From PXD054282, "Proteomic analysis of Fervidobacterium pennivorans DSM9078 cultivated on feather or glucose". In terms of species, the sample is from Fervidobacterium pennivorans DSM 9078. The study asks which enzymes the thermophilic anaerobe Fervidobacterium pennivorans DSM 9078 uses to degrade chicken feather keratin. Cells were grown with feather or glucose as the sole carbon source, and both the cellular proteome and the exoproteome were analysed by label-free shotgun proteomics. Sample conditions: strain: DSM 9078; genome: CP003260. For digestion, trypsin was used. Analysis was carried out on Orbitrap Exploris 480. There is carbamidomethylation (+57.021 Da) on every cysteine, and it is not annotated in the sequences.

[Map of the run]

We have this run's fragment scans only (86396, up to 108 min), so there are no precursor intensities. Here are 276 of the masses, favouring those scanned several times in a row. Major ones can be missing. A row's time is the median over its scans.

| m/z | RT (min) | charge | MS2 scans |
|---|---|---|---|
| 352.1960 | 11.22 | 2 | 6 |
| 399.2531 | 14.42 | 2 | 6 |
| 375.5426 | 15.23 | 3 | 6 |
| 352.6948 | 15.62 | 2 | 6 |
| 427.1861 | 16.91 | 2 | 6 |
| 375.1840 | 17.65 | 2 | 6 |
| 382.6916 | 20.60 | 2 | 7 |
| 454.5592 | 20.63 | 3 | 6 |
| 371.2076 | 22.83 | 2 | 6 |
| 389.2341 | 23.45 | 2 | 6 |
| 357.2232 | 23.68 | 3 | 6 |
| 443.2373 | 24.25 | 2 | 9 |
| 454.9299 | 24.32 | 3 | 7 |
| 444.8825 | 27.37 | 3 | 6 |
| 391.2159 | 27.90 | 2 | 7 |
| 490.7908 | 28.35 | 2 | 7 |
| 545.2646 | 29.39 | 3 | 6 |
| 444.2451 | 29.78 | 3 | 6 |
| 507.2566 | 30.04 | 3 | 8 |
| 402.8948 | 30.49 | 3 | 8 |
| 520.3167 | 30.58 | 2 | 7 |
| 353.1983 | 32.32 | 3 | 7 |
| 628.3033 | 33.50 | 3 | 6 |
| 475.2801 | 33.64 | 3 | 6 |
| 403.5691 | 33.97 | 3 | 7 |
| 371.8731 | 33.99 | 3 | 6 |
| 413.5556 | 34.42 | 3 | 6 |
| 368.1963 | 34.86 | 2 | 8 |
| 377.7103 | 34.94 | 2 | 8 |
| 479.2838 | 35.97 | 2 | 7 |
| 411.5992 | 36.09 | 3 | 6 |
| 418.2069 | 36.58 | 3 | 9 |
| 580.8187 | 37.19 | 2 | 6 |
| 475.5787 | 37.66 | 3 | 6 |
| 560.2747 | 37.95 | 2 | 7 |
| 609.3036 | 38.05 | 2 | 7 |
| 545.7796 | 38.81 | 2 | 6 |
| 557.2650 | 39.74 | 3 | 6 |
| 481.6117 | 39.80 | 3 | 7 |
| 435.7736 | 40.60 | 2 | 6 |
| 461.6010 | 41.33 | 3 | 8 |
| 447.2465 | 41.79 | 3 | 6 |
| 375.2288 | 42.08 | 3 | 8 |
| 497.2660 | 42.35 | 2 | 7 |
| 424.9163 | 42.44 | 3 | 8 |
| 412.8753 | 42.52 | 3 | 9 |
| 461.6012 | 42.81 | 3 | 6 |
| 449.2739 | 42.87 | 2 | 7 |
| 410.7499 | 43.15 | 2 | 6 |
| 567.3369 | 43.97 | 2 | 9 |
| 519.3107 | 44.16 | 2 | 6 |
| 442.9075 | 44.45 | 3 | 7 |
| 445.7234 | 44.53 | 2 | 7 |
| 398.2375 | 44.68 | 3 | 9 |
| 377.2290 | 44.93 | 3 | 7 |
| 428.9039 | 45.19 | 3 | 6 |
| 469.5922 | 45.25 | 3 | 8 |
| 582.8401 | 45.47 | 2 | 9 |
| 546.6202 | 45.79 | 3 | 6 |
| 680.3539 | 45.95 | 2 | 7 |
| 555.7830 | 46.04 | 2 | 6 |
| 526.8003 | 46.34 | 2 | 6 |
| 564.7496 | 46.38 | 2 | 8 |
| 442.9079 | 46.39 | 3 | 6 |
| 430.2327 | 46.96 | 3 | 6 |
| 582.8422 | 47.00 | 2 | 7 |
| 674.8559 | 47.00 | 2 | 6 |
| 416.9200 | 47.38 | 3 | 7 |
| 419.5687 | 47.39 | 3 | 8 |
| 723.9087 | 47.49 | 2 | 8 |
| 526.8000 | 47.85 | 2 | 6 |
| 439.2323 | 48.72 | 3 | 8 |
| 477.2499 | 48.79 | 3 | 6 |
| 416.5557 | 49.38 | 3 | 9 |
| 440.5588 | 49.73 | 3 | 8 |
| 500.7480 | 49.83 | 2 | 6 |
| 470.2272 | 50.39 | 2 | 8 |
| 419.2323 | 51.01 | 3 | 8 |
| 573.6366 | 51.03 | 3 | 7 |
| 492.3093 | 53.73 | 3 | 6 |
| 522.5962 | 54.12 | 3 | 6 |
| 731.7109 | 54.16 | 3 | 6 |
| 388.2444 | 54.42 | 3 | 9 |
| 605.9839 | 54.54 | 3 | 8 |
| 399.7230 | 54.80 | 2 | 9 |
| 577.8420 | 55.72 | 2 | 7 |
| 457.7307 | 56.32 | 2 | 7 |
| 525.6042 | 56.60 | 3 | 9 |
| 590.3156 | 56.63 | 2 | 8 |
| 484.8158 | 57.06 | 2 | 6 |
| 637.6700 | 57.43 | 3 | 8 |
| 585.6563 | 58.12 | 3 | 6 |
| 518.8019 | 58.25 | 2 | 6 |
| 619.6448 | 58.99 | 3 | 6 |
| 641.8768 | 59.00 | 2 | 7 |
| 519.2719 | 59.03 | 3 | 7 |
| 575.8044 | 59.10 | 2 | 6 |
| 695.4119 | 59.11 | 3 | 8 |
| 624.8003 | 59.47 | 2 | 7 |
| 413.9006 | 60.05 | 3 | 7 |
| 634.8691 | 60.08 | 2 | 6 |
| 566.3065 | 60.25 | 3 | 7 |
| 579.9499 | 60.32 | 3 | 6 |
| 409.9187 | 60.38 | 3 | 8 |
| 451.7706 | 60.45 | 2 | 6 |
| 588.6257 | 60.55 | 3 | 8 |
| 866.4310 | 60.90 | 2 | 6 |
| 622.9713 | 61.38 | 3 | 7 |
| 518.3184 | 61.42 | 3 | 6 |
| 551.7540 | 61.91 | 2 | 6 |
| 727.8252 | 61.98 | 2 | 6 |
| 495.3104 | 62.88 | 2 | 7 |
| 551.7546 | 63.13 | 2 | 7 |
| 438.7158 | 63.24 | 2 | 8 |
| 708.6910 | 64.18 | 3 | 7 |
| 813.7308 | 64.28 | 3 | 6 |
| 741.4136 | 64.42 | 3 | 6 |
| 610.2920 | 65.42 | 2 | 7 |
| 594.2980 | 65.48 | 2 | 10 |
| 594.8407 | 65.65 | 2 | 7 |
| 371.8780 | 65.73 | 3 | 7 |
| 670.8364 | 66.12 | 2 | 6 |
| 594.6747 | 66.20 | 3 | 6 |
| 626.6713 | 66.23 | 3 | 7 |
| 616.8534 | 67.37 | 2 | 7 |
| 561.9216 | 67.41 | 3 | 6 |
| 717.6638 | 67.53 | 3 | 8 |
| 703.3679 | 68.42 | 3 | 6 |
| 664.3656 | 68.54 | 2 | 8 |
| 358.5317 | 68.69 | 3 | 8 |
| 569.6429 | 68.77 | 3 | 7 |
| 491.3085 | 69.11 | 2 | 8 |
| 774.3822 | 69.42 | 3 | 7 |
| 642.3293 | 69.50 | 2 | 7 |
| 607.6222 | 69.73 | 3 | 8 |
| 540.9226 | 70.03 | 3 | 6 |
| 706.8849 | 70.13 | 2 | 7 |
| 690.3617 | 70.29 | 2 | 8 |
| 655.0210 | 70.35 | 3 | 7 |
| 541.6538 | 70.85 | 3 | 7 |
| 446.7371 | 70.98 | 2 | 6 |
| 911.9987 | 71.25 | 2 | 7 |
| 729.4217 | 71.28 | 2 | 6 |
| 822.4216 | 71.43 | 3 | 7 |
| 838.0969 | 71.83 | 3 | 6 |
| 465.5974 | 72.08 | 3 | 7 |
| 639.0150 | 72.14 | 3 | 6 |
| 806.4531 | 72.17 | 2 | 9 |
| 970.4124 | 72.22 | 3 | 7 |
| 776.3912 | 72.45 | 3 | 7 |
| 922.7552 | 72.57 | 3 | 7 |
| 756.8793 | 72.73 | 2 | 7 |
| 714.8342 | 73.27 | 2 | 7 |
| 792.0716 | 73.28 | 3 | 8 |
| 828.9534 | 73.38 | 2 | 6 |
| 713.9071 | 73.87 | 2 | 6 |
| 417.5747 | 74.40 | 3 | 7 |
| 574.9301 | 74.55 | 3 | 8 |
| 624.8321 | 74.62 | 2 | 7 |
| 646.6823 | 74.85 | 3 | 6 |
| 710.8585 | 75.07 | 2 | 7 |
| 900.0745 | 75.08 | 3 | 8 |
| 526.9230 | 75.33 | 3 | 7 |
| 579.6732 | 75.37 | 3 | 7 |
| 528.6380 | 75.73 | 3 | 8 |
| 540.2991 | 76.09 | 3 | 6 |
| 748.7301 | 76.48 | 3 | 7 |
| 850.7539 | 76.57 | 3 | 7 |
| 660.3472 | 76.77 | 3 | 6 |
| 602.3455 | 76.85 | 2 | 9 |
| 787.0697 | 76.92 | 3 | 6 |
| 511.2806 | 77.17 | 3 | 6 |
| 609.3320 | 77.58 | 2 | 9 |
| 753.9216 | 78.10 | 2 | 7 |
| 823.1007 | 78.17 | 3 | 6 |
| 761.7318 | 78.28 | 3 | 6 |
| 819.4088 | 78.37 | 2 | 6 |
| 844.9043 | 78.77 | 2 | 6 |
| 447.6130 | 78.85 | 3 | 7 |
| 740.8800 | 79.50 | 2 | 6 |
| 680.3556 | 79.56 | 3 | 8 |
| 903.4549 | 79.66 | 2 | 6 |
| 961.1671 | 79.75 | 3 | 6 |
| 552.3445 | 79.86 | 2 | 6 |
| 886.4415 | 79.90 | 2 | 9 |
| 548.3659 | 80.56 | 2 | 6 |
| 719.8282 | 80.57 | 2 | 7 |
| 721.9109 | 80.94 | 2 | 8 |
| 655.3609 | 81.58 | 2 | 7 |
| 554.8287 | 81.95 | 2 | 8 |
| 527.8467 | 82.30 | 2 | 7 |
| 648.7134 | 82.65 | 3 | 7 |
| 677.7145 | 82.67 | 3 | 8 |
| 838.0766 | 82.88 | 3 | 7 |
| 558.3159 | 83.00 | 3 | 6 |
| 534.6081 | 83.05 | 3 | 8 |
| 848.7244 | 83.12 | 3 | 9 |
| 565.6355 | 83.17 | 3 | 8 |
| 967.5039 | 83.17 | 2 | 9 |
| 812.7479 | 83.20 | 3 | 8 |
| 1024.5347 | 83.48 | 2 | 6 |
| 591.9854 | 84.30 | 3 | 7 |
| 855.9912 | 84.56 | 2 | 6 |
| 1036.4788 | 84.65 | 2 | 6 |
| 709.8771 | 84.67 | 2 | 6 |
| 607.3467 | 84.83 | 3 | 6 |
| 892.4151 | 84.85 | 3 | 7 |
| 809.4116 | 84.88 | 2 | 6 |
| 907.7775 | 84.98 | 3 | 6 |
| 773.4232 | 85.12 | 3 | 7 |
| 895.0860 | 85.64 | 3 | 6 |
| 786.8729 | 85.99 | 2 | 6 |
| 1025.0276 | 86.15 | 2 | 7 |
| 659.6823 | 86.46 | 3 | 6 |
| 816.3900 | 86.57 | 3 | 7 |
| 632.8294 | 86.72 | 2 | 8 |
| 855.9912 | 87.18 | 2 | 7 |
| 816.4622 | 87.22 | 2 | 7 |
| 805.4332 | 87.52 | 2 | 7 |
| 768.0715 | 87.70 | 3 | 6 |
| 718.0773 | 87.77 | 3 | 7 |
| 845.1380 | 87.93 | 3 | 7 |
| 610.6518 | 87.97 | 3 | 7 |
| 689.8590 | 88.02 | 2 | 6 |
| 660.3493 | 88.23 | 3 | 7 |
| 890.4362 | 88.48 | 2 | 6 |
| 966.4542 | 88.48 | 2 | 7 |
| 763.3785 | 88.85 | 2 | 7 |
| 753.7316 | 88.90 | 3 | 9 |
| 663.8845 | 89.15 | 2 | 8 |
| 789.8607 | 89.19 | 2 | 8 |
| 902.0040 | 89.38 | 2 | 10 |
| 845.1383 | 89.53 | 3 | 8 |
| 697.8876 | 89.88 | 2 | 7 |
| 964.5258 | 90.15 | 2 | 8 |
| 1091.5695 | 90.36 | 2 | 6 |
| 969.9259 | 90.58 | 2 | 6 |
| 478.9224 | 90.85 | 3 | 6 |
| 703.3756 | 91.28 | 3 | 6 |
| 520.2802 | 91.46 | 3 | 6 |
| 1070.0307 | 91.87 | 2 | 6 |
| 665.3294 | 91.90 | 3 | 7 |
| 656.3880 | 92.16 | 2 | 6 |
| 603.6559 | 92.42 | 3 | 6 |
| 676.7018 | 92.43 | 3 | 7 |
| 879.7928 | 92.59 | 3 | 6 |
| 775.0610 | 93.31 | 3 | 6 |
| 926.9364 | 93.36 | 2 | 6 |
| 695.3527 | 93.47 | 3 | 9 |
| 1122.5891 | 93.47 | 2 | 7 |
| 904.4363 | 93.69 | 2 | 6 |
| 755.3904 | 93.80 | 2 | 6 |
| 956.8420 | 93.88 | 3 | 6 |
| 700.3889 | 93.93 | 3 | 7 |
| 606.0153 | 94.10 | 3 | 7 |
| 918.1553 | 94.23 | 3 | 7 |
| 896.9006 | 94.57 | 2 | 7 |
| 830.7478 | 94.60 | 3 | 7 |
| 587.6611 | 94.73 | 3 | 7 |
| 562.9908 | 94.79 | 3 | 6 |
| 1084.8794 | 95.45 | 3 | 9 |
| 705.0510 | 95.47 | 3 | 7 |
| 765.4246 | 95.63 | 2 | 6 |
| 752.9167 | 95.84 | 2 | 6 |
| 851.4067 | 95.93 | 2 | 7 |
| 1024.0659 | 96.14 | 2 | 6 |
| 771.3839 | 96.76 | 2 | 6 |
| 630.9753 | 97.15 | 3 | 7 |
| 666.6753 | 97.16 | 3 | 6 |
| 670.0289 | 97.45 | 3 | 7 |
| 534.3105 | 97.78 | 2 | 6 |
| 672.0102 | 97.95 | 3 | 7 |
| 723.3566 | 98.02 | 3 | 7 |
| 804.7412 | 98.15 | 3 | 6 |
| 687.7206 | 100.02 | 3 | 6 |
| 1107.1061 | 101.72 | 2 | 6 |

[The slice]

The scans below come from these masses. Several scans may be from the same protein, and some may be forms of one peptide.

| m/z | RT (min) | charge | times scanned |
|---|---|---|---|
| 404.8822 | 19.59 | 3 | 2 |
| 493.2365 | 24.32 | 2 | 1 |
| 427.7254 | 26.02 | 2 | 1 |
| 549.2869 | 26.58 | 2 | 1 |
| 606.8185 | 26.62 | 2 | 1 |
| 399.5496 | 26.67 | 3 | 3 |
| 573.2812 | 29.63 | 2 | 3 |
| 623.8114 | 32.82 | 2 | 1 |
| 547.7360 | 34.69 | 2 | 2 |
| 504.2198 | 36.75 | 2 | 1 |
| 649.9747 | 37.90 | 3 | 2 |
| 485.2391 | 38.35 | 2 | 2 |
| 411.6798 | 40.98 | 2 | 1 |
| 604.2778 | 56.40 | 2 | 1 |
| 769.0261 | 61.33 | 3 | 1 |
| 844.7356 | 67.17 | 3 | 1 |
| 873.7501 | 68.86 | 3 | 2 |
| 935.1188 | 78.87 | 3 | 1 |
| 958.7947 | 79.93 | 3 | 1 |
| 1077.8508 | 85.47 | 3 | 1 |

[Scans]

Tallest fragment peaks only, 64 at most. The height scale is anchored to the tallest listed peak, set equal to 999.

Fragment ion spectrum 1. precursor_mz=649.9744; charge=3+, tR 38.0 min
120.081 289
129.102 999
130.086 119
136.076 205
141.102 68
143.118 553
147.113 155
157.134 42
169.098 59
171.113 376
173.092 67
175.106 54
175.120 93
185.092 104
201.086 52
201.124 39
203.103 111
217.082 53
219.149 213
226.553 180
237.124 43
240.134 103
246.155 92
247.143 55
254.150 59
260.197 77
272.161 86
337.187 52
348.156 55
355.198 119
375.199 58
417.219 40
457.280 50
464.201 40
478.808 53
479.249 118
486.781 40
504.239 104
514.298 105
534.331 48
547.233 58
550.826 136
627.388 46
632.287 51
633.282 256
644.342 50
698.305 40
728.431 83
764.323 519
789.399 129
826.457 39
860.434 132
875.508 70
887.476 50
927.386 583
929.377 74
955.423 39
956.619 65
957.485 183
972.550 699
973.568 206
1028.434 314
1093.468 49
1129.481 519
Sequence: FVSCHATSTPAGDEVELK
Conf.: 90%
From: 3-oxoacyl-[acyl-carrier-protein] synthase 2 (Ferpe_0891, H9UBW0)
Peak annotations: imm(F) 120.081, y1-H2O 129.102, y1-NH3 130.086, y1 147.113, a2 219.149, b2 247.143, y2 260.197, y9^2 479.249, y7 789.399, y8 860.434, y9 957.485

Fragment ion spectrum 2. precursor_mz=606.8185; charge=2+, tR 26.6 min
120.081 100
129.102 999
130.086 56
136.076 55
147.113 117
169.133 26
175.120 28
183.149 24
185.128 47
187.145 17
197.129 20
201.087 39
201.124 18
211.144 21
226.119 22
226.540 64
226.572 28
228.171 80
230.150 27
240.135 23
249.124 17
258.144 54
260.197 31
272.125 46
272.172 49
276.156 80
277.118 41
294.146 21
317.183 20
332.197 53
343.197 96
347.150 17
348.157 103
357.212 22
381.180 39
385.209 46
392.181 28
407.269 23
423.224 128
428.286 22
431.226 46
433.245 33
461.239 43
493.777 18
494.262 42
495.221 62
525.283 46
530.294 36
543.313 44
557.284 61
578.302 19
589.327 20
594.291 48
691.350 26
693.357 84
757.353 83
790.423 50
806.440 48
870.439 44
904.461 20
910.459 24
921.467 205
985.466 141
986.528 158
Sequence: VKDIYVNSM[Oxidation]K
Conf.: 99%
From: 3-oxoacyl-[acyl-carrier-protein] synthase 2 (Ferpe_0891, H9UBW0)
Peak annotations: y1-H2O 129.102, y1-NH3 130.086, imm(Y) 136.076, y1 147.113, b2-NH3 211.144, b2 228.171, y2-CH4SO 230.150, y2-NH3 277.118, y2 294.146, y3-CH4SO 317.183, b3 343.197, internal KDI 357.212, y3 381.180, internal DIY 392.181, y4-CH4SO 431.226, y4 495.221, y9-CH4SO^2 525.283, y5-CH4SO 530.294, y9^2 557.284, y5 594.291, y6-CH4SO 693.357, y6 757.353, y7-CH4SO 806.440, y7 870.439, y8-CH4SO 921.467, y8 985.466

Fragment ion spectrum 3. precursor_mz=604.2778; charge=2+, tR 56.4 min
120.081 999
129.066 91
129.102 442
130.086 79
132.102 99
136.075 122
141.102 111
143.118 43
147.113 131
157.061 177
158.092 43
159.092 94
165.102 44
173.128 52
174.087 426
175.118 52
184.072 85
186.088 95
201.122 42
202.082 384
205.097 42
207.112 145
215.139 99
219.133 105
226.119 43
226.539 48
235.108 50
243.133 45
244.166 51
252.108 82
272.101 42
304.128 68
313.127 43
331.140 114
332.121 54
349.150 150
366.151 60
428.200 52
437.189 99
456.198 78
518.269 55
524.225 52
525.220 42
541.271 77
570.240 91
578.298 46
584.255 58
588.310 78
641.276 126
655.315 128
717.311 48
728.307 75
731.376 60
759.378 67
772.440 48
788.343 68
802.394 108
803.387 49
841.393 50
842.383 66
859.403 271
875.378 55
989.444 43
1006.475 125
Sequence: NSFGFGGHNASL
Conf.: 99%
From: 3-oxoacyl-[acyl-carrier-protein] synthase 2 (Ferpe_0891, H9UBW0)
Peak annotations: imm(F) 120.081, y1 132.102, internal NA-CO 158.092, a2 174.087, b2-H2O 184.072, internal NA 186.088, y2-H2O 201.122, b2 202.082, internal FG 205.097, internal SF-CO 207.112, y2 219.133, internal SF 235.108, internal HN 252.108, b3-H2O 331.140, b3-NH3 332.121, b3 349.150, internal GGHN 366.151, y5 541.271, y7 655.315, y9-H2O 841.393, y9-NH3 842.383, y9 859.403, y10-NH3 989.444, y10 1006.475

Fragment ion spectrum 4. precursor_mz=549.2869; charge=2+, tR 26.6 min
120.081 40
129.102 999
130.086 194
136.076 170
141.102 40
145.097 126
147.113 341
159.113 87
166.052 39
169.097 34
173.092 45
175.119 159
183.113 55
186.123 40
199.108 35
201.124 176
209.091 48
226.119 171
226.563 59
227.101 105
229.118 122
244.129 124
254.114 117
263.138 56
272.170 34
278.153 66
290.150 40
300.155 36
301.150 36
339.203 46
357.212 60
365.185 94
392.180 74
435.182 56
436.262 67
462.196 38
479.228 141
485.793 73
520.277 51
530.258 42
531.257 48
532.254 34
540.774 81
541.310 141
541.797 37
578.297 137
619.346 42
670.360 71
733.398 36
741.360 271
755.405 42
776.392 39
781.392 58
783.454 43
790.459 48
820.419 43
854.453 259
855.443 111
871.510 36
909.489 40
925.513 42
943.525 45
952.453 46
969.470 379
Sequence: KDIYVNSMK
Conf.: 99%
From: 3-oxoacyl-[acyl-carrier-protein] synthase 2 (Ferpe_0891, H9UBW0)
Peak annotations: y1-H2O 129.102, y1-NH3 130.086, imm(Y) 136.076, y1 147.113, internal DI-CO 201.124, b2-H2O 226.119, b2-NH3 227.101, internal DI 229.118, b2 244.129, internal YV 263.138, y2 278.153, internal VNS 301.150, b3-H2O 339.203, b3 357.212, y3 365.185, internal DIY 392.180, y4 479.228, b4 520.277, p-NH3^2 540.774, y5 578.297, b5 619.346, y6 741.360, b7 820.419, y8-NH3 952.453, y8 969.470

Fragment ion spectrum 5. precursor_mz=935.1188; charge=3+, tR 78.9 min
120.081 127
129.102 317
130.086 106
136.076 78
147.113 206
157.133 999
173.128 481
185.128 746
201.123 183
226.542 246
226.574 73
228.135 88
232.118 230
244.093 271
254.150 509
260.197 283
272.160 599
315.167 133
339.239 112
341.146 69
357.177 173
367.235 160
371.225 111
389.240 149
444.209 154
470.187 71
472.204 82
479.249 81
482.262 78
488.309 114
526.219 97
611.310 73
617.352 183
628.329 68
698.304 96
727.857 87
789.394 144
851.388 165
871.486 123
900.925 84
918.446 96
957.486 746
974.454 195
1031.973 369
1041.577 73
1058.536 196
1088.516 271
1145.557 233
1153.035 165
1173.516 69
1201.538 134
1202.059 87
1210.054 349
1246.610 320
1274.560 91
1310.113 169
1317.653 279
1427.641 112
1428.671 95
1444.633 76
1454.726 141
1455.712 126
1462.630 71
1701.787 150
Relative to scan 1, this peptide measures about 855.43 Da heavier. Shared peaks include scan 1's y1, y2, y7, y9 and y9^2.
Sequence: ALSINEIDFVSCHATSTPAGDEVELK
Conf.: 99%
From: 3-oxoacyl-[acyl-carrier-protein] synthase 2 (Ferpe_0891, H9UBW0)
Peak annotations: imm(F) 120.081, y1-H2O 129.102, y1-NH3 130.086, y1 147.113, a2 157.133, internal LS-CO 173.128, b2 185.128, internal LS 201.123, internal IN 228.135, internal NE 244.093, b3-H2O 254.150, y2 260.197, b3 272.160, internal SIN 315.167, internal PAGD 341.146, internal INE 357.177, b4-H2O 367.235, y3-H2O 371.225, y3 389.240, internal SINE 444.209, internal PAGDE 470.187, internal NEID 472.204, y9^2 479.249, b5-NH3 482.262, y4 488.309, b6-NH3 611.310, y5 617.352, b6 628.329, y14^2 727.857, y7 789.394, y16^2 851.388, y17^2 900.925, y9 957.486, y18^2 974.454, y19^2 1031.973, y10 1058.536, y20^2 1088.516, y11 1145.557, y21^2 1153.035, y22-NH3^2 1201.538, y22^2 1210.054, y12 1246.610, y24^2 1310.113, y13 1317.653, y14 1454.726, y16 1701.787

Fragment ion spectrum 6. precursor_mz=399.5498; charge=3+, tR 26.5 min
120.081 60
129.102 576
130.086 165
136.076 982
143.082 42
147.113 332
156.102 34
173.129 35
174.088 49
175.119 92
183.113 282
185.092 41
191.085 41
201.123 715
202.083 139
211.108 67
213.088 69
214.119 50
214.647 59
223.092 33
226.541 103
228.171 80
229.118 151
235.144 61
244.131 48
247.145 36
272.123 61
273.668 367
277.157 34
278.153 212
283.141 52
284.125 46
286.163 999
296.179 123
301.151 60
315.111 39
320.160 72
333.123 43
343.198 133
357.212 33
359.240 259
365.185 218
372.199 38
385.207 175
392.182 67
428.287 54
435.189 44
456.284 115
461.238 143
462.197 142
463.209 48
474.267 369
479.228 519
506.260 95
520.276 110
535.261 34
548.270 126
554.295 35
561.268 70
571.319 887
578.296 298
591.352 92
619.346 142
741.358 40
Against scan 2, the neutral mass is about 15.99 Da lighter. Shared peaks include scan 2's b2, b3 and y1. Shifted by that mass: scan 2's y2 to 278.153, y3 to 365.185, y4 to 479.228, y5 to 578.296, y6 to 741.358.
Sequence: VKDIYVNSMK
Conf.: 99%
From: 3-oxoacyl-[acyl-carrier-protein] synthase 2 (Ferpe_0891, H9UBW0)
Peak annotations: y1-H2O 129.102, y1-NH3 130.086, imm(Y) 136.076, y1 147.113, b2 228.171, y2 278.153, internal VNS-H2O 283.141, internal VNS 301.151, internal NSM-H2O 315.111, internal NSM 333.123, b3 343.198, internal KDI 357.212, y3 365.185, internal DIY 392.182, a4 428.287, b4 456.284, y4-NH3 462.197, y4 479.228, internal KDIY 520.276, y5-NH3 561.268, y5 578.296, a5 591.352, b5 619.346, y6 741.358

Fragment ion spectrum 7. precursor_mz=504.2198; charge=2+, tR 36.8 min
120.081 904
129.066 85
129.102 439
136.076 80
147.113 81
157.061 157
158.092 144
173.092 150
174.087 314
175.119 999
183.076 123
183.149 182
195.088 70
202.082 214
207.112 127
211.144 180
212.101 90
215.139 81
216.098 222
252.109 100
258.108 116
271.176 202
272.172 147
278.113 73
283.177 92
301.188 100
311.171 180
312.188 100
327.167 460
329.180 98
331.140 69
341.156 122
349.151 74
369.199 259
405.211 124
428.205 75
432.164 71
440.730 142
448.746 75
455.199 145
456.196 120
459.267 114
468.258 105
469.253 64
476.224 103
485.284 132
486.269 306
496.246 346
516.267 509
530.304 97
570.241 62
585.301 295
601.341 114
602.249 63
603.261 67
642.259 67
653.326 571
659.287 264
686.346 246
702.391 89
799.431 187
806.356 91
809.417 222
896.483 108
Against scan 3, this peptide measures about 200.12 Da lighter. The peaks in common include scan 3's b2 and b3. Moved by the same mass: scan 3's y5 to 341.156 (y3 here), y7 to 455.199 (y5 here), y9 to 659.287 (y7 here), y10 to 806.356 (y8 here).
Sequence: NSFGFGGHNA
Conf.: 60%
Also possible: anything else, probability 40%
From: 3-oxoacyl-[acyl-carrier-protein] synthase 2 (Ferpe_0891, H9UBW0), if the peptide is right
Peak annotations: imm(F) 120.081, a2 174.087, b2 202.082, b3-H2O 331.140, y3 341.156, b3 349.151, y5 455.199, y7-NH3 642.259, y7 659.287, y8 806.356

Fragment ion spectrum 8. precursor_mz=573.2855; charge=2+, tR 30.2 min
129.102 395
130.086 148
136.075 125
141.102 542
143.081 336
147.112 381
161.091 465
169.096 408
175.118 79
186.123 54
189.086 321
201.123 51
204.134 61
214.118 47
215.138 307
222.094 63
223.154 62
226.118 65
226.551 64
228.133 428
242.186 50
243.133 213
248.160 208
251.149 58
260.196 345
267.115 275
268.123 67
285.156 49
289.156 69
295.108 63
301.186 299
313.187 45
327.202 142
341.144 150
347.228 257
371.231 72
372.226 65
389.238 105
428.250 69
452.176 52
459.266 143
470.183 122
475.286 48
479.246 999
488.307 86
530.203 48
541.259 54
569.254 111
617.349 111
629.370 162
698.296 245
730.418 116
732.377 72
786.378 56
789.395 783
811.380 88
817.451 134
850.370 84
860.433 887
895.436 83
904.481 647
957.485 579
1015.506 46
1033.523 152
Against scan 1, the neutral mass is about 802.34 Da lighter. The peaks in common include scan 1's y1, y2, y7, y8, y9 and y9^2.
Sequence: STPAGDEVELK
Conf.: 99%
From: 3-oxoacyl-[acyl-carrier-protein] synthase 2 (Ferpe_0891, H9UBW0)
Peak annotations: y1-H2O 129.102, y1-NH3 130.086, internal PA-CO 141.102, y1 147.112, a2 161.091, internal PA 169.096, b2 189.086, internal EL-CO 215.138, internal PAG 226.118, y2-H2O 242.186, internal EL 243.133, y2 260.196, internal PAGD 341.144, y3-H2O 371.231, y3 389.238, internal PAGDE 470.183, y9^2 479.246, y4 488.307, internal PAGDEV 569.254, y5 617.349, y6 732.377, y7 789.395, y8 860.433, y9 957.485

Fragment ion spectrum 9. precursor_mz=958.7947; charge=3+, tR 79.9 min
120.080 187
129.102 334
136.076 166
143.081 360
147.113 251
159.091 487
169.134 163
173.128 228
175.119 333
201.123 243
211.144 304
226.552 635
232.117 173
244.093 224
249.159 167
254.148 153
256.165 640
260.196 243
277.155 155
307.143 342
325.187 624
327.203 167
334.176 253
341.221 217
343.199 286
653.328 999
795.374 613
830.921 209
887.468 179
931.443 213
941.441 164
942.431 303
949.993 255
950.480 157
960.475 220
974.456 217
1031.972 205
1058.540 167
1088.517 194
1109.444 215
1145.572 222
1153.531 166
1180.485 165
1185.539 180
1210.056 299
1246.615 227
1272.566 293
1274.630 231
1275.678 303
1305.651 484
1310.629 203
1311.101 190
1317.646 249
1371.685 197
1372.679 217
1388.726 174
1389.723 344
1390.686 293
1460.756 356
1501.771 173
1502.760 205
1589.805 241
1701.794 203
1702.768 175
Against scan 5, the neutral mass is about 71.03 Da heavier. The peaks in common include scan 5's y11, y12, y13, y16, y18^2, y19^2, y20^2 and y22^2.
Sequence: AALSINEIDFVSCHATSTPAGDEVELK
Conf.: 99%
From: 3-oxoacyl-[acyl-carrier-protein] synthase 2 (Ferpe_0891, H9UBW0)
Peak annotations: imm(F) 120.080, y1-H2O 129.102, b2 143.081, y1 147.113, internal AGD 244.093, b3 256.165, y2 260.196, b4-H2O 325.187, internal FVS 334.176, b4 343.199, y18^2 974.456, y19^2 1031.972, y10 1058.540, y20^2 1088.517, y11 1145.572, b23-NH3^2 1185.539, y22^2 1210.056, y12 1246.615, y13 1317.646, y16 1701.794

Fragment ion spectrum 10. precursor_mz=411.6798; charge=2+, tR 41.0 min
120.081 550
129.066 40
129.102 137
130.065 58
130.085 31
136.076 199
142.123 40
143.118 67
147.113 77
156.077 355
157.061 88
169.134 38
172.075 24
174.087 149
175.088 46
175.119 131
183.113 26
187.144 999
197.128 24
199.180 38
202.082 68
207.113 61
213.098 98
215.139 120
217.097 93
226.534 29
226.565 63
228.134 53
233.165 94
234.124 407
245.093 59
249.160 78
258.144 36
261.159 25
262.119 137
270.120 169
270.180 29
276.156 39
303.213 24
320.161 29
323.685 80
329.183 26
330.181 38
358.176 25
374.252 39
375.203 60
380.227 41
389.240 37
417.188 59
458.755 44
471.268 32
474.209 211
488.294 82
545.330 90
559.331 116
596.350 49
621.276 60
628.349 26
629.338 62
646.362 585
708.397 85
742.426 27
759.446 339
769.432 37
Compared with scan 3, the neutral mass is about 385.20 Da lighter. Recurring here: scan 3's b2. Moved by the same mass: that scan's y5 to 156.077 (y1 here), y7 to 270.120 (y3 here), y9 to 474.209 (y5 here), y10 to 621.276 (y6 here).
Sequence: NSFGFGGH
Conf.: 99%
From: 3-oxoacyl-[acyl-carrier-protein] synthase 2 (Ferpe_0891, H9UBW0)
Peak annotations: imm(F) 120.081, y1 156.077, a2 174.087, b2 202.082, y2 213.098, internal GFG 262.119, y3 270.120, y4 417.188, y5 474.209, y6 621.276

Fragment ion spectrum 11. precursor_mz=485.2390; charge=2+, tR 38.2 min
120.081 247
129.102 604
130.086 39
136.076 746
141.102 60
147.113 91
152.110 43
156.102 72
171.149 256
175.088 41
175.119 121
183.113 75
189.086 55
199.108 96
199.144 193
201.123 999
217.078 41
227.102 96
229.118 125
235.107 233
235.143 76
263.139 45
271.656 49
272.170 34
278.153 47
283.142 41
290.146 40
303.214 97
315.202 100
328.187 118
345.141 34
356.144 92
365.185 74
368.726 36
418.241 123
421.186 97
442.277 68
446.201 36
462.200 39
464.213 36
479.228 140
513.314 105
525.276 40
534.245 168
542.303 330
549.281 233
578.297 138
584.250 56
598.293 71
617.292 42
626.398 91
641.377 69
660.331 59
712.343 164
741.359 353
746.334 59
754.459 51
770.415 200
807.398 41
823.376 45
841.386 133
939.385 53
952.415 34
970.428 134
Against scan 4, the neutral mass is about 128.10 Da lighter. Recurring here: scan 4's y1, y2, y3, y4, y5 and y6. Moved by the same mass: that scan's b3 to 229.118 (b2 here).
Sequence: DIYVNSMK
Conf.: 99%
From: 3-oxoacyl-[acyl-carrier-protein] synthase 2 (Ferpe_0891, H9UBW0)
Peak annotations: y1-H2O 129.102, y1-NH3 130.086, imm(Y) 136.076, y1 147.113, a2 201.123, b2 229.118, y2 278.153, y3 365.185, y4-NH3 462.200, internal YVNS 464.213, y4 479.228, y5 578.297, y6 741.359

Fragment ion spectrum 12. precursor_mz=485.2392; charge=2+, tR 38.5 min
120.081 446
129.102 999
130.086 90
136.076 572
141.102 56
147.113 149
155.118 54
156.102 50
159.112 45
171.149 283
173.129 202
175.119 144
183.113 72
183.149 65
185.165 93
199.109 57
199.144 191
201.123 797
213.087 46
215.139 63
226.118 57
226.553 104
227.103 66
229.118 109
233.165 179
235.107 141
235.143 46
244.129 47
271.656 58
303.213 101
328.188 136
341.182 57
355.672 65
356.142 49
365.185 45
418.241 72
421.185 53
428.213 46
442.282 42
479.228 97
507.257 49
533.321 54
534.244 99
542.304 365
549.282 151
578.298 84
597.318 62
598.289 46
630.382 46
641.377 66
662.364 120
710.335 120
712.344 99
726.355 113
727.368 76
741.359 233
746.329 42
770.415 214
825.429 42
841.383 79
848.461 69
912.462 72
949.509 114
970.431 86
The same precursor as scan 11 and at about the same time. Shared peaks include scan 11's b2, y1, y3, y4, y5 and y6.
Sequence: DIYVNSMK
Conf.: 99%
From: 3-oxoacyl-[acyl-carrier-protein] synthase 2 (Ferpe_0891, H9UBW0)
Peak annotations: y1-H2O 129.102, y1-NH3 130.086, imm(Y) 136.076, y1 147.113, a2 201.123, b2 229.118, y3 365.185, y4 479.228, y5 578.298, y6 741.359

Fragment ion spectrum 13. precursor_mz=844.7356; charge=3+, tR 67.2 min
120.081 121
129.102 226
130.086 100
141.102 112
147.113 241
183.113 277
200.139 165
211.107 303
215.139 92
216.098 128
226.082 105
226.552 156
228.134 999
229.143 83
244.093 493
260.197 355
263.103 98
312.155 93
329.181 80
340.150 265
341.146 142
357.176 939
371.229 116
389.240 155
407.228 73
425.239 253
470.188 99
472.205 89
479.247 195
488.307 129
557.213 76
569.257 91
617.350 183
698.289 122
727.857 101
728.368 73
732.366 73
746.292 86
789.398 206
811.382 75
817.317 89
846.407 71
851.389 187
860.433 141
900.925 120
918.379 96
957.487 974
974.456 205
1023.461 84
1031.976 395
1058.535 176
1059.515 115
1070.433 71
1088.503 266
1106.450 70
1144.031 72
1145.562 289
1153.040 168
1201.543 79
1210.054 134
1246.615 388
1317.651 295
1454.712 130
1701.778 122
Relative to scan 5, this peptide measures about 271.15 Da lighter. Recurring here: scan 5's y14^2, y16, y16^2, y18^2, y19^2, y20^2, y21^2 and y22^2. Moved by the same mass: scan 5's b6 to 357.176 (b3 here).
Sequence: INEIDFVSCHATSTPAGDEVELK
Conf.: 99%
From: 3-oxoacyl-[acyl-carrier-protein] synthase 2 (Ferpe_0891, H9UBW0)
Peak annotations: imm(F) 120.081, y1-H2O 129.102, y1-NH3 130.086, y1 147.113, a2 200.139, b2-NH3 211.107, internal NE-CO 216.098, internal NE-H2O 226.082, b2 228.134, internal NE 244.093, y2 260.197, internal DF 263.103, a3 329.181, b3-NH3 340.150, internal PAGD 341.146, b3 357.176, y3-H2O 371.229, y3 389.240, internal PAGDE 470.188, internal NEID 472.205, y9^2 479.247, y4 488.307, internal PAGDEV 569.257, y5 617.350, y14^2 727.857, y7 789.398, y16^2 851.389, y8 860.433, y9 957.487, y18^2 974.456, y19-NH3^2 1023.461, y19^2 1031.976, y10 1058.535, y20^2 1088.503, y21-H2O^2 1144.031, y11 1145.562, y21^2 1153.040, y22-NH3^2 1201.543, y22^2 1210.054, y12 1246.615, y13 1317.651, y14 1454.712, y16 1701.778

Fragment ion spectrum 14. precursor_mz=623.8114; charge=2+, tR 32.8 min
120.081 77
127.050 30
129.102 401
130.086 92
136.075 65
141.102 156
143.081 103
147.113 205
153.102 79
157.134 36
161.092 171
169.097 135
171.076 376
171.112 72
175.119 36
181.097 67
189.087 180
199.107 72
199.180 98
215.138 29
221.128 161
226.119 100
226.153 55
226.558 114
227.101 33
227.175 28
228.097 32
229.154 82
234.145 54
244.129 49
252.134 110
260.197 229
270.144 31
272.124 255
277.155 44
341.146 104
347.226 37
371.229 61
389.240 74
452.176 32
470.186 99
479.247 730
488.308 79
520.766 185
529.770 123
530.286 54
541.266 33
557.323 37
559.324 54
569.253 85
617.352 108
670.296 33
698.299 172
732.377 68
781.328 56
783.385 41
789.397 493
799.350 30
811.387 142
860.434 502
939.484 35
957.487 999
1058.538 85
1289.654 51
Compared with scan 8, this peptide measures about 101.05 Da heavier. Shared peaks include scan 8's y3, y4, y5, y6, y7, y8, y9 and y9^2.
Sequence: TSTPAGDEVELK
Conf.: 99%
From: 3-oxoacyl-[acyl-carrier-protein] synthase 2 (Ferpe_0891, H9UBW0)
Peak annotations: y1-H2O 129.102, y1-NH3 130.086, internal PA-CO 141.102, y1 147.113, a2 161.092, internal PA 169.097, b2-H2O 171.076, internal TP-CO 171.112, internal TP-H2O 181.097, b2 189.087, internal TP 199.107, internal PAG 226.119, internal TPA-H2O 252.134, y2 260.197, internal TPA 270.144, b3-H2O 272.124, internal PAGD 341.146, y3-H2O 371.229, y3 389.240, internal PAGDE 470.186, y9^2 479.247, y4 488.308, y10-H2O^2 520.766, y10^2 529.770, internal PAGDEV 569.253, y5 617.352, y6 732.377, y7 789.397, y8 860.434, y9-H2O 939.484, y9 957.487, y10 1058.538

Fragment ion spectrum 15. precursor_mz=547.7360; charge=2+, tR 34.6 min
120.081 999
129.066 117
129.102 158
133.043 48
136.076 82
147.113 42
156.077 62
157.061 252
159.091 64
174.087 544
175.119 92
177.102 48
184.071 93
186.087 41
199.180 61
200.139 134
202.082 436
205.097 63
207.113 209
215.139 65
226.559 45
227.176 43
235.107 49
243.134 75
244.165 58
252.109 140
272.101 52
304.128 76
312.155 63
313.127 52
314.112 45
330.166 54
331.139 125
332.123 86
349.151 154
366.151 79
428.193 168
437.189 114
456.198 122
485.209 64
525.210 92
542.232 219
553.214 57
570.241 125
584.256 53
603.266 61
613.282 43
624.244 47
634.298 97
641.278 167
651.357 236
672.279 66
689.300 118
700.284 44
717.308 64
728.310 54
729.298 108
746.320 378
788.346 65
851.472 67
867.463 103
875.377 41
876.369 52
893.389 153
Against scan 3, the neutral mass is about 113.08 Da lighter. Shared peaks include that scan's b2 and b3. Shifted by that mass: scan 3's y5 to 428.193 (y4 here), y7 to 542.232 (y6 here), y9 to 746.320 (y8 here), y10 to 893.389 (y9 here).
Sequence: NSFGFGGHNAS
Conf.: 99%
From: 3-oxoacyl-[acyl-carrier-protein] synthase 2 (Ferpe_0891, H9UBW0)
Peak annotations: imm(F) 120.081, a2 174.087, internal FG-CO 177.102, b2-H2O 184.071, internal NA 186.087, b2 202.082, internal FG 205.097, internal SF-CO 207.113, internal SF 235.107, internal HN 252.109, b3-H2O 331.139, b3-NH3 332.123, b3 349.151, internal GGHN 366.151, y4 428.193, y5 485.209, y6-NH3 525.210, y6 542.232, y7-NH3 672.279, y7 689.300, y8-H2O 728.310, y8-NH3 729.298, y8 746.320, y9-H2O 875.377, y9-NH3 876.369, y9 893.389

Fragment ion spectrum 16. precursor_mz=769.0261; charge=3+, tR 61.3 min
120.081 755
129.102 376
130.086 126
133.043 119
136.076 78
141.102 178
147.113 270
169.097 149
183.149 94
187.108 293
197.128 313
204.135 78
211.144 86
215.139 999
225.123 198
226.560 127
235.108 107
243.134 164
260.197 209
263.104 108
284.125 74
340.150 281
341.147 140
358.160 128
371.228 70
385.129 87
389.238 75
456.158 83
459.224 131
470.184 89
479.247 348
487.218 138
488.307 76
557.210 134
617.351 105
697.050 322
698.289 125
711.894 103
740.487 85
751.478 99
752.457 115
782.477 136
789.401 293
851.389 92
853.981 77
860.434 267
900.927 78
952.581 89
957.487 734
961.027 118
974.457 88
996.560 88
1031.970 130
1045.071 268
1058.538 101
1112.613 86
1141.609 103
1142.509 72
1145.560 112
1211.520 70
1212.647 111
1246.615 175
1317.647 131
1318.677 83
Relative to scan 13, the neutral mass is about 227.13 Da lighter. Shared peaks include that scan's y9^2, y10, y11, y12, y13, y16^2, y18^2 and y19^2.
Sequence: EIDFVSCHATSTPAGDEVELK
Conf.: 99%
From: 3-oxoacyl-[acyl-carrier-protein] synthase 2 (Ferpe_0891, H9UBW0)
Peak annotations: imm(F) 120.081, y1-H2O 129.102, y1-NH3 130.086, imm(C(cam)) 133.043, internal PA-CO 141.102, y1 147.113, internal PA 169.097, internal VS 187.108, a2 215.139, b2-H2O 225.123, internal DF-CO 235.108, b2 243.134, y2 260.197, internal DF 263.104, b3-H2O 340.150, internal PAGD 341.147, b3 358.160, y3-H2O 371.228, internal SCH 385.129, y3 389.238, internal CHAT 470.184, y9^2 479.247, b4-H2O 487.218, y4 488.307, y5 617.351, y7 789.401, y16^2 851.389, y8 860.434, y17^2 900.927, y9 957.487, y18^2 974.457, y19^2 1031.970, y10 1058.538, y11 1145.560, y12 1246.615, y13 1317.647

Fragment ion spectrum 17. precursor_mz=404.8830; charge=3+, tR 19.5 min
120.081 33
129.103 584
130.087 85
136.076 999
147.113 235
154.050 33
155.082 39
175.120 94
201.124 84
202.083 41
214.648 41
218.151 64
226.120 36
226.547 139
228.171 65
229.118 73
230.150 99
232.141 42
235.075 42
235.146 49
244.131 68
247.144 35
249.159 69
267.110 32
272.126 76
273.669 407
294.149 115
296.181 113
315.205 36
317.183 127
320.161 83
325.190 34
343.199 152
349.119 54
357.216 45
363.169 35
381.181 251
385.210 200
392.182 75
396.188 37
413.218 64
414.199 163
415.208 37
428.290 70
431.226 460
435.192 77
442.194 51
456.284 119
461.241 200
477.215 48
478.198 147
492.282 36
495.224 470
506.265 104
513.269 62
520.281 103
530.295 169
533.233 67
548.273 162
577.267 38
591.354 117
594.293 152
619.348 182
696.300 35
The same neutral mass as scan 2, in a different charge state, but 7 min earlier. Shared peaks include that scan's b2, b3, y1, y2, y3, y4 and y5.
Sequence: VKDIYVNSM[Oxidation]K
Conf.: 99%
From: 3-oxoacyl-[acyl-carrier-protein] synthase 2 (Ferpe_0891, H9UBW0)
Peak annotations: y1-H2O 129.103, y1-NH3 130.087, imm(Y) 136.076, y1 147.113, internal DI-CO 201.124, internal NS 202.083, b2 228.171, internal DI 229.118, y2-CH4SO 230.150, internal SM[Oxidation] 235.075, internal KD 244.131, y2 294.149, a3 315.205, y3-CH4SO 317.183, b3-H2O 325.190, b3 343.199, internal NSM[Oxidation] 349.119, internal KDI 357.216, y3-H2O 363.169, y3 381.181, internal DIY 392.182, a4 428.290, y4-CH4SO 431.226, b4 456.284, y4-H2O 477.215, y4-NH3 478.198, y4 495.224, internal KDIY 520.281, y5-CH4SO 530.295, y5-NH3 577.267, a5 591.354, y5 594.293, b5 619.348

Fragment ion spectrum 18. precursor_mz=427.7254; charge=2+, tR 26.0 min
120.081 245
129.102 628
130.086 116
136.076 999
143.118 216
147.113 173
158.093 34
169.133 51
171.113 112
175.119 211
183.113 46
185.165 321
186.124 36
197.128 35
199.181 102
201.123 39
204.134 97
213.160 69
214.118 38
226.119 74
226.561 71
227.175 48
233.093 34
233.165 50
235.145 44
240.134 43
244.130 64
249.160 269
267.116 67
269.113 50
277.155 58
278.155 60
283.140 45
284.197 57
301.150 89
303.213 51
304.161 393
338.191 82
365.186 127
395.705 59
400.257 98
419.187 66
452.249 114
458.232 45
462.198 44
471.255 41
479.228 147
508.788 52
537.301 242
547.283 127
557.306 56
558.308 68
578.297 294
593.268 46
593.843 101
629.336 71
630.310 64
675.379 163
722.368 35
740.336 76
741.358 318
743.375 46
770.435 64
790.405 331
Against scan 11, this peptide measures about 115.03 Da lighter. The peaks in common include that scan's y1, y2, y3, y4, y5 and y6.
Sequence: IYVNSMK
Conf.: 99%
From: 3-oxoacyl-[acyl-carrier-protein] synthase 2 (Ferpe_0891, H9UBW0)
Peak annotations: y1-H2O 129.102, y1-NH3 130.086, imm(Y) 136.076, y1 147.113, a2 249.160, b2 277.155, y2 278.155, internal VNS-H2O 283.140, internal VNS 301.150, y3 365.186, y4-NH3 462.198, y4 479.228, y5 578.297, y6 741.358

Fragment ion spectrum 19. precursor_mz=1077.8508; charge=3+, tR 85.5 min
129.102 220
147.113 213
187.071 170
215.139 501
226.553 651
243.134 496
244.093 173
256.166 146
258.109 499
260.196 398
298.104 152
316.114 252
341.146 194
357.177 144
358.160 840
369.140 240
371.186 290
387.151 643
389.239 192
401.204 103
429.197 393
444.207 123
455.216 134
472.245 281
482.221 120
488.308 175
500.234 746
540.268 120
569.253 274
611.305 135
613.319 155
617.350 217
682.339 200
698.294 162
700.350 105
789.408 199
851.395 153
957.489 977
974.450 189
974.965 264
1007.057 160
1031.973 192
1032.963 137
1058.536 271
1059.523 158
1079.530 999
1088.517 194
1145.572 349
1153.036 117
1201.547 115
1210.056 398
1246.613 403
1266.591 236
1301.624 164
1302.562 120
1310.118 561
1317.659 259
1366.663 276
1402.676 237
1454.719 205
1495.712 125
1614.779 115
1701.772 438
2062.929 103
Compared with scan 9, this peptide measures about 357.17 Da heavier. The peaks in common include that scan's y11, y12, y13, y16, y18^2, y19^2, y20^2 and y22^2. Moved by the same mass: scan 9's b3 to 613.319 (b6 here).
Sequence: IEDAALSINEIDFVSCHATSTPAGDEVELK
Conf.: 99%
From: 3-oxoacyl-[acyl-carrier-protein] synthase 2 (Ferpe_0891, H9UBW0)
Peak annotations: y1-H2O 129.102, y1 147.113, internal DA 187.071, a2 215.139, b2 243.134, internal NE 244.093, internal AAL 256.166, internal DAA 258.109, y2 260.196, internal EDA-H2O 298.104, internal EDA 316.114, internal PAGD 341.146, internal INE 357.177, b3 358.160, internal EDAA 387.151, y3 389.239, a4 401.204, b4 429.197, internal SINE 444.207, b5-H2O 482.221, y4 488.308, b5 500.234, internal PAGDEV 569.253, b6 613.319, y5 617.350, b7-H2O 682.339, b7 700.350, y16^2 851.395, y9 957.489, y18^2 974.450, y19^2 1031.973, y10 1058.536, y20^2 1088.517, y11 1145.572, y21^2 1153.036, y22-NH3^2 1201.547, y22^2 1210.056, y12 1246.613, y23^2 1266.591, y24^2 1310.118, y13 1317.659, y25^2 1366.663, y14 1454.719, y16 1701.772, y19 2062.929

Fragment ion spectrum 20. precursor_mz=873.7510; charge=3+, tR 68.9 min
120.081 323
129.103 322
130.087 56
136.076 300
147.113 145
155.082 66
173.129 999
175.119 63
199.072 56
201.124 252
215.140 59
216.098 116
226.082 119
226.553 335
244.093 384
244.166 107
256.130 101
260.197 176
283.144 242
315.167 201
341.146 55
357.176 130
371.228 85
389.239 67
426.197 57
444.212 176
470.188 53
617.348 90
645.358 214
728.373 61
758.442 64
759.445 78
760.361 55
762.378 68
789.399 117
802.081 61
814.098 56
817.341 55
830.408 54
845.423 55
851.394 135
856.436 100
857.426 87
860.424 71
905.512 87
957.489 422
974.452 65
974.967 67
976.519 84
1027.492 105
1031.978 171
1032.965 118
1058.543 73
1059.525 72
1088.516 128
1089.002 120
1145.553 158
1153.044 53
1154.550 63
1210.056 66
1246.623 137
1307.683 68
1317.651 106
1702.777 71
Against scan 13, this peptide measures about 87.05 Da heavier. Shared peaks include scan 13's y12, y13, y16^2, y18^2, y19^2, y20^2, y21^2 and y22^2. Moved by the same mass: scan 13's b3 to 444.212 (b4 here).
Sequence: SINEIDFVSCHATSTPAGDEVELK
Conf.: 90%
From: 3-oxoacyl-[acyl-carrier-protein] synthase 2 (Ferpe_0891, H9UBW0)
Peak annotations: imm(F) 120.081, y1-H2O 129.103, y1-NH3 130.087, y1 147.113, a2 173.129, b2 201.124, internal NE-CO 216.098, internal NE-H2O 226.082, internal NE 244.093, y2 260.197, b3 315.167, internal PAGD 341.146, internal INE 357.176, y3-H2O 371.228, y3 389.239, b4-H2O 426.197, b4 444.212, internal PAGDE 470.188, y5 617.348, y7 789.399, y16^2 851.394, y8 860.424, y9 957.489, y18^2 974.452, y19^2 1031.978, y10 1058.543, y20^2 1088.516, y11 1145.553, y21^2 1153.044, y22^2 1210.056, y12 1246.623, y13 1317.651

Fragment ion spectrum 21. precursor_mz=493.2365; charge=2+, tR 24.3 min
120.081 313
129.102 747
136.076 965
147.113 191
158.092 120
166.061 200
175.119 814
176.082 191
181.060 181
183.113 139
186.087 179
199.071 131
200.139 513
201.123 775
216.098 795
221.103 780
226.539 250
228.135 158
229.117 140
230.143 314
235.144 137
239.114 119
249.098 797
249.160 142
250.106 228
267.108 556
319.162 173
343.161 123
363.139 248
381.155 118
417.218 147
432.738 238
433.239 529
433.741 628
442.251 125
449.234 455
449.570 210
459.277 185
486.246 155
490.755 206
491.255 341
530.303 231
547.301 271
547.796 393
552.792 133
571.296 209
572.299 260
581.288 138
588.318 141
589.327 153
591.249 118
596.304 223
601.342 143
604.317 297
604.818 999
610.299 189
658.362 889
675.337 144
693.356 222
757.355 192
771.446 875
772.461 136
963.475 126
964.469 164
Compared with scan 12, this peptide measures about 15.99 Da heavier. Recurring here: that scan's b2 and y1. Shifted by that mass: scan 12's y6 to 757.355.
Sequence: DIYVNSM[Oxidation]K
Conf.: 90%
From: 3-oxoacyl-[acyl-carrier-protein] synthase 2 (Ferpe_0891, H9UBW0)
Peak annotations: y1-H2O 129.102, imm(Y) 136.076, y1 147.113, a2 201.123, b2 229.117, y4-H2O^2 239.114, b4 491.255, y6-CH4SO 693.356, y6 757.355
Further peaks fit a co-eluting peptide: SQLGAIQNR, charge 2, m/z 493.77; its peaks: y1 175.119, b2 216.098, y3 417.218, y4 530.303, y5 601.342, y6 658.362, y7 771.446

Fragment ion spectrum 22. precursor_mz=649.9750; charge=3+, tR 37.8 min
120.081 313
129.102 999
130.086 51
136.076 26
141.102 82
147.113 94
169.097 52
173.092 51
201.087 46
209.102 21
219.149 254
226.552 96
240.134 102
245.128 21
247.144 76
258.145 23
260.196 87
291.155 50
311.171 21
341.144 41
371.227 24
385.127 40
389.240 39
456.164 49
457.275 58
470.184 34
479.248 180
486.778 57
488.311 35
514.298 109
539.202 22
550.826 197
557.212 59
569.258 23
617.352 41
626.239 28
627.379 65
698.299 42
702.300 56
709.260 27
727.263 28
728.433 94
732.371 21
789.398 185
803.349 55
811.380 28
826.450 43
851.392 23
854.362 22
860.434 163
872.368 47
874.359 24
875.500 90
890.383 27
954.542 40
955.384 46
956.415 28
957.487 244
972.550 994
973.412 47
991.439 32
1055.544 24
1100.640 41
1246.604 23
Same precursor as scan 1 and at about the same time. The peaks in common include that scan's b2, y1, y2, y7, y8, y9 and y9^2.
Sequence: FVSCHATSTPAGDEVELK
Conf.: 99%
From: 3-oxoacyl-[acyl-carrier-protein] synthase 2 (Ferpe_0891, H9UBW0)
Peak annotations: imm(F) 120.081, y1-H2O 129.102, y1-NH3 130.086, y1 147.113, a2 219.149, b2 247.144, y2 260.196, internal PAGD 341.144, y3-H2O 371.227, internal SCH 385.127, y3 389.240, internal SCHA 456.164, internal CHAT 470.184, y9^2 479.248, y4 488.311, internal PAGDEV 569.258, y5 617.352, b6 702.300, y6 732.371, y7 789.398, b7 803.349, y16^2 851.392, y8 860.434, b8-H2O 872.368, b8 890.383, y9 957.487, b9-H2O 973.412, b9 991.439, y12 1246.604

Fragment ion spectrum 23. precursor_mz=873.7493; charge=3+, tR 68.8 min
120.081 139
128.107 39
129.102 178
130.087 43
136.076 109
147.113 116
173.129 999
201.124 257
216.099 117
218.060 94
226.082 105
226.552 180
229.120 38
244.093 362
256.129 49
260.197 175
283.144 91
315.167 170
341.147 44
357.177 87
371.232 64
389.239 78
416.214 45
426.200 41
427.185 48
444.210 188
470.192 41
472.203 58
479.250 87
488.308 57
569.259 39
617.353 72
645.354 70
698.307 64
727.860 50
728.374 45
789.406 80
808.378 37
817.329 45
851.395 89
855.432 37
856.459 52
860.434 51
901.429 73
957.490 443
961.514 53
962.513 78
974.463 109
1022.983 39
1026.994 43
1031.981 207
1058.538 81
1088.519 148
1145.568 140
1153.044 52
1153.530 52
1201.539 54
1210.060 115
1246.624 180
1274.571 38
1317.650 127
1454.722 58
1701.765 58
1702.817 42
Same precursor as scan 20 and at about the same time. Recurring here: scan 20's y12, y13, y16^2, y18^2, y19^2, y20^2, y21^2 and y22^2.
Sequence: SINEIDFVSCHATSTPAGDEVELK
Conf.: 99%
From: 3-oxoacyl-[acyl-carrier-protein] synthase 2 (Ferpe_0891, H9UBW0)
Peak annotations: imm(F) 120.081, y1-H2O 129.102, y1-NH3 130.087, y1 147.113, a2 173.129, b2 201.124, internal NE-CO 216.099, internal NE-H2O 226.082, internal ID 229.120, internal NE 244.093, y2 260.197, b3 315.167, internal PAGD 341.147, internal INE 357.177, y3-H2O 371.232, y3 389.239, a4 416.214, b4-H2O 426.200, b4-NH3 427.185, b4 444.210, internal PAGDE 470.192, internal NEID 472.203, y9^2 479.250, y4 488.308, internal PAGDEV 569.259, y5 617.353, y14^2 727.860, y7 789.406, y16^2 851.395, y8 860.434, b8-NH3 901.429, y9 957.490, y18^2 974.463, y19-H2O^2 1022.983, y19^2 1031.981, y10 1058.538, y20^2 1088.519, y11 1145.568, y21^2 1153.044, y22-NH3^2 1201.539, y22^2 1210.060, y12 1246.624, y13 1317.650, y14 1454.722, y16 1701.765

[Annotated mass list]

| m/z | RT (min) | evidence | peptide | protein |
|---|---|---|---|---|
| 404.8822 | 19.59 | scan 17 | VKDIYVNSM[Oxidation]K | 3-oxoacyl-[acyl-carrier-protein] synthase 2 (H9UBW0) |
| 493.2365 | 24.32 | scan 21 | DIYVNSM[Oxidation]K | 3-oxoacyl-[acyl-carrier-protein] synthase 2 (H9UBW0) |
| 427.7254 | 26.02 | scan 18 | IYVNSMK | 3-oxoacyl-[acyl-carrier-protein] synthase 2 (H9UBW0) |
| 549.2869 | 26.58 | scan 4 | KDIYVNSMK | 3-oxoacyl-[acyl-carrier-protein] synthase 2 (H9UBW0) |
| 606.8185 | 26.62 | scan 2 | VKDIYVNSM[Oxidation]K | 3-oxoacyl-[acyl-carrier-protein] synthase 2 (H9UBW0) |
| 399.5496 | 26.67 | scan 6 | VKDIYVNSMK | 3-oxoacyl-[acyl-carrier-protein] synthase 2 (H9UBW0) |
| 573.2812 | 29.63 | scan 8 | STPAGDEVELK | 3-oxoacyl-[acyl-carrier-protein] synthase 2 (H9UBW0) |
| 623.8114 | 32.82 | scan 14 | TSTPAGDEVELK | 3-oxoacyl-[acyl-carrier-protein] synthase 2 (H9UBW0) |
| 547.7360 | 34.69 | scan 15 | NSFGFGGHNAS | 3-oxoacyl-[acyl-carrier-protein] synthase 2 (H9UBW0) |
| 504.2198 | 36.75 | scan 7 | NSFGFGGHNA (uncertain) | 3-oxoacyl-[acyl-carrier-protein] synthase 2 (H9UBW0), if the peptide is right |
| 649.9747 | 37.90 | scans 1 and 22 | FVSCHATSTPAGDEVELK | 3-oxoacyl-[acyl-carrier-protein] synthase 2 (H9UBW0) |
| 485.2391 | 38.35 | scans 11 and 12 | DIYVNSMK | 3-oxoacyl-[acyl-carrier-protein] synthase 2 (H9UBW0) |
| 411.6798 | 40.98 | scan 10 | NSFGFGGH | 3-oxoacyl-[acyl-carrier-protein] synthase 2 (H9UBW0) |
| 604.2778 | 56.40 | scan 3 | NSFGFGGHNASL | 3-oxoacyl-[acyl-carrier-protein] synthase 2 (H9UBW0) |
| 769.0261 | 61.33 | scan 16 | EIDFVSCHATSTPAGDEVELK | 3-oxoacyl-[acyl-carrier-protein] synthase 2 (H9UBW0) |
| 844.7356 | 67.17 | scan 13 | INEIDFVSCHATSTPAGDEVELK | 3-oxoacyl-[acyl-carrier-protein] synthase 2 (H9UBW0) |
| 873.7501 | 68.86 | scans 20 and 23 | SINEIDFVSCHATSTPAGDEVELK | 3-oxoacyl-[acyl-carrier-protein] synthase 2 (H9UBW0) |
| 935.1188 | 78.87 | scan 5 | ALSINEIDFVSCHATSTPAGDEVELK | 3-oxoacyl-[acyl-carrier-protein] synthase 2 (H9UBW0) |
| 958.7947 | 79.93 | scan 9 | AALSINEIDFVSCHATSTPAGDEVELK | 3-oxoacyl-[acyl-carrier-protein] synthase 2 (H9UBW0) |
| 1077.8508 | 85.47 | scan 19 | IEDAALSINEIDFVSCHATSTPAGDEVELK | 3-oxoacyl-[acyl-carrier-protein] synthase 2 (H9UBW0) |

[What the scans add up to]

- Scans 1, 2, 3, 4, 5, 6, 8, 9, 10, 11, 12, 13, 14, 15, 16, 17, 18, 19, 20, 21, 22 and 23: 16 peptides of 3-oxoacyl-[acyl-carrier-protein] synthase 2 (Ferpe_0891, H9UBW0). These scans cover residues 286-315, 325-334 and 394-405 of its 411 residues. Scan 7 may belong here too.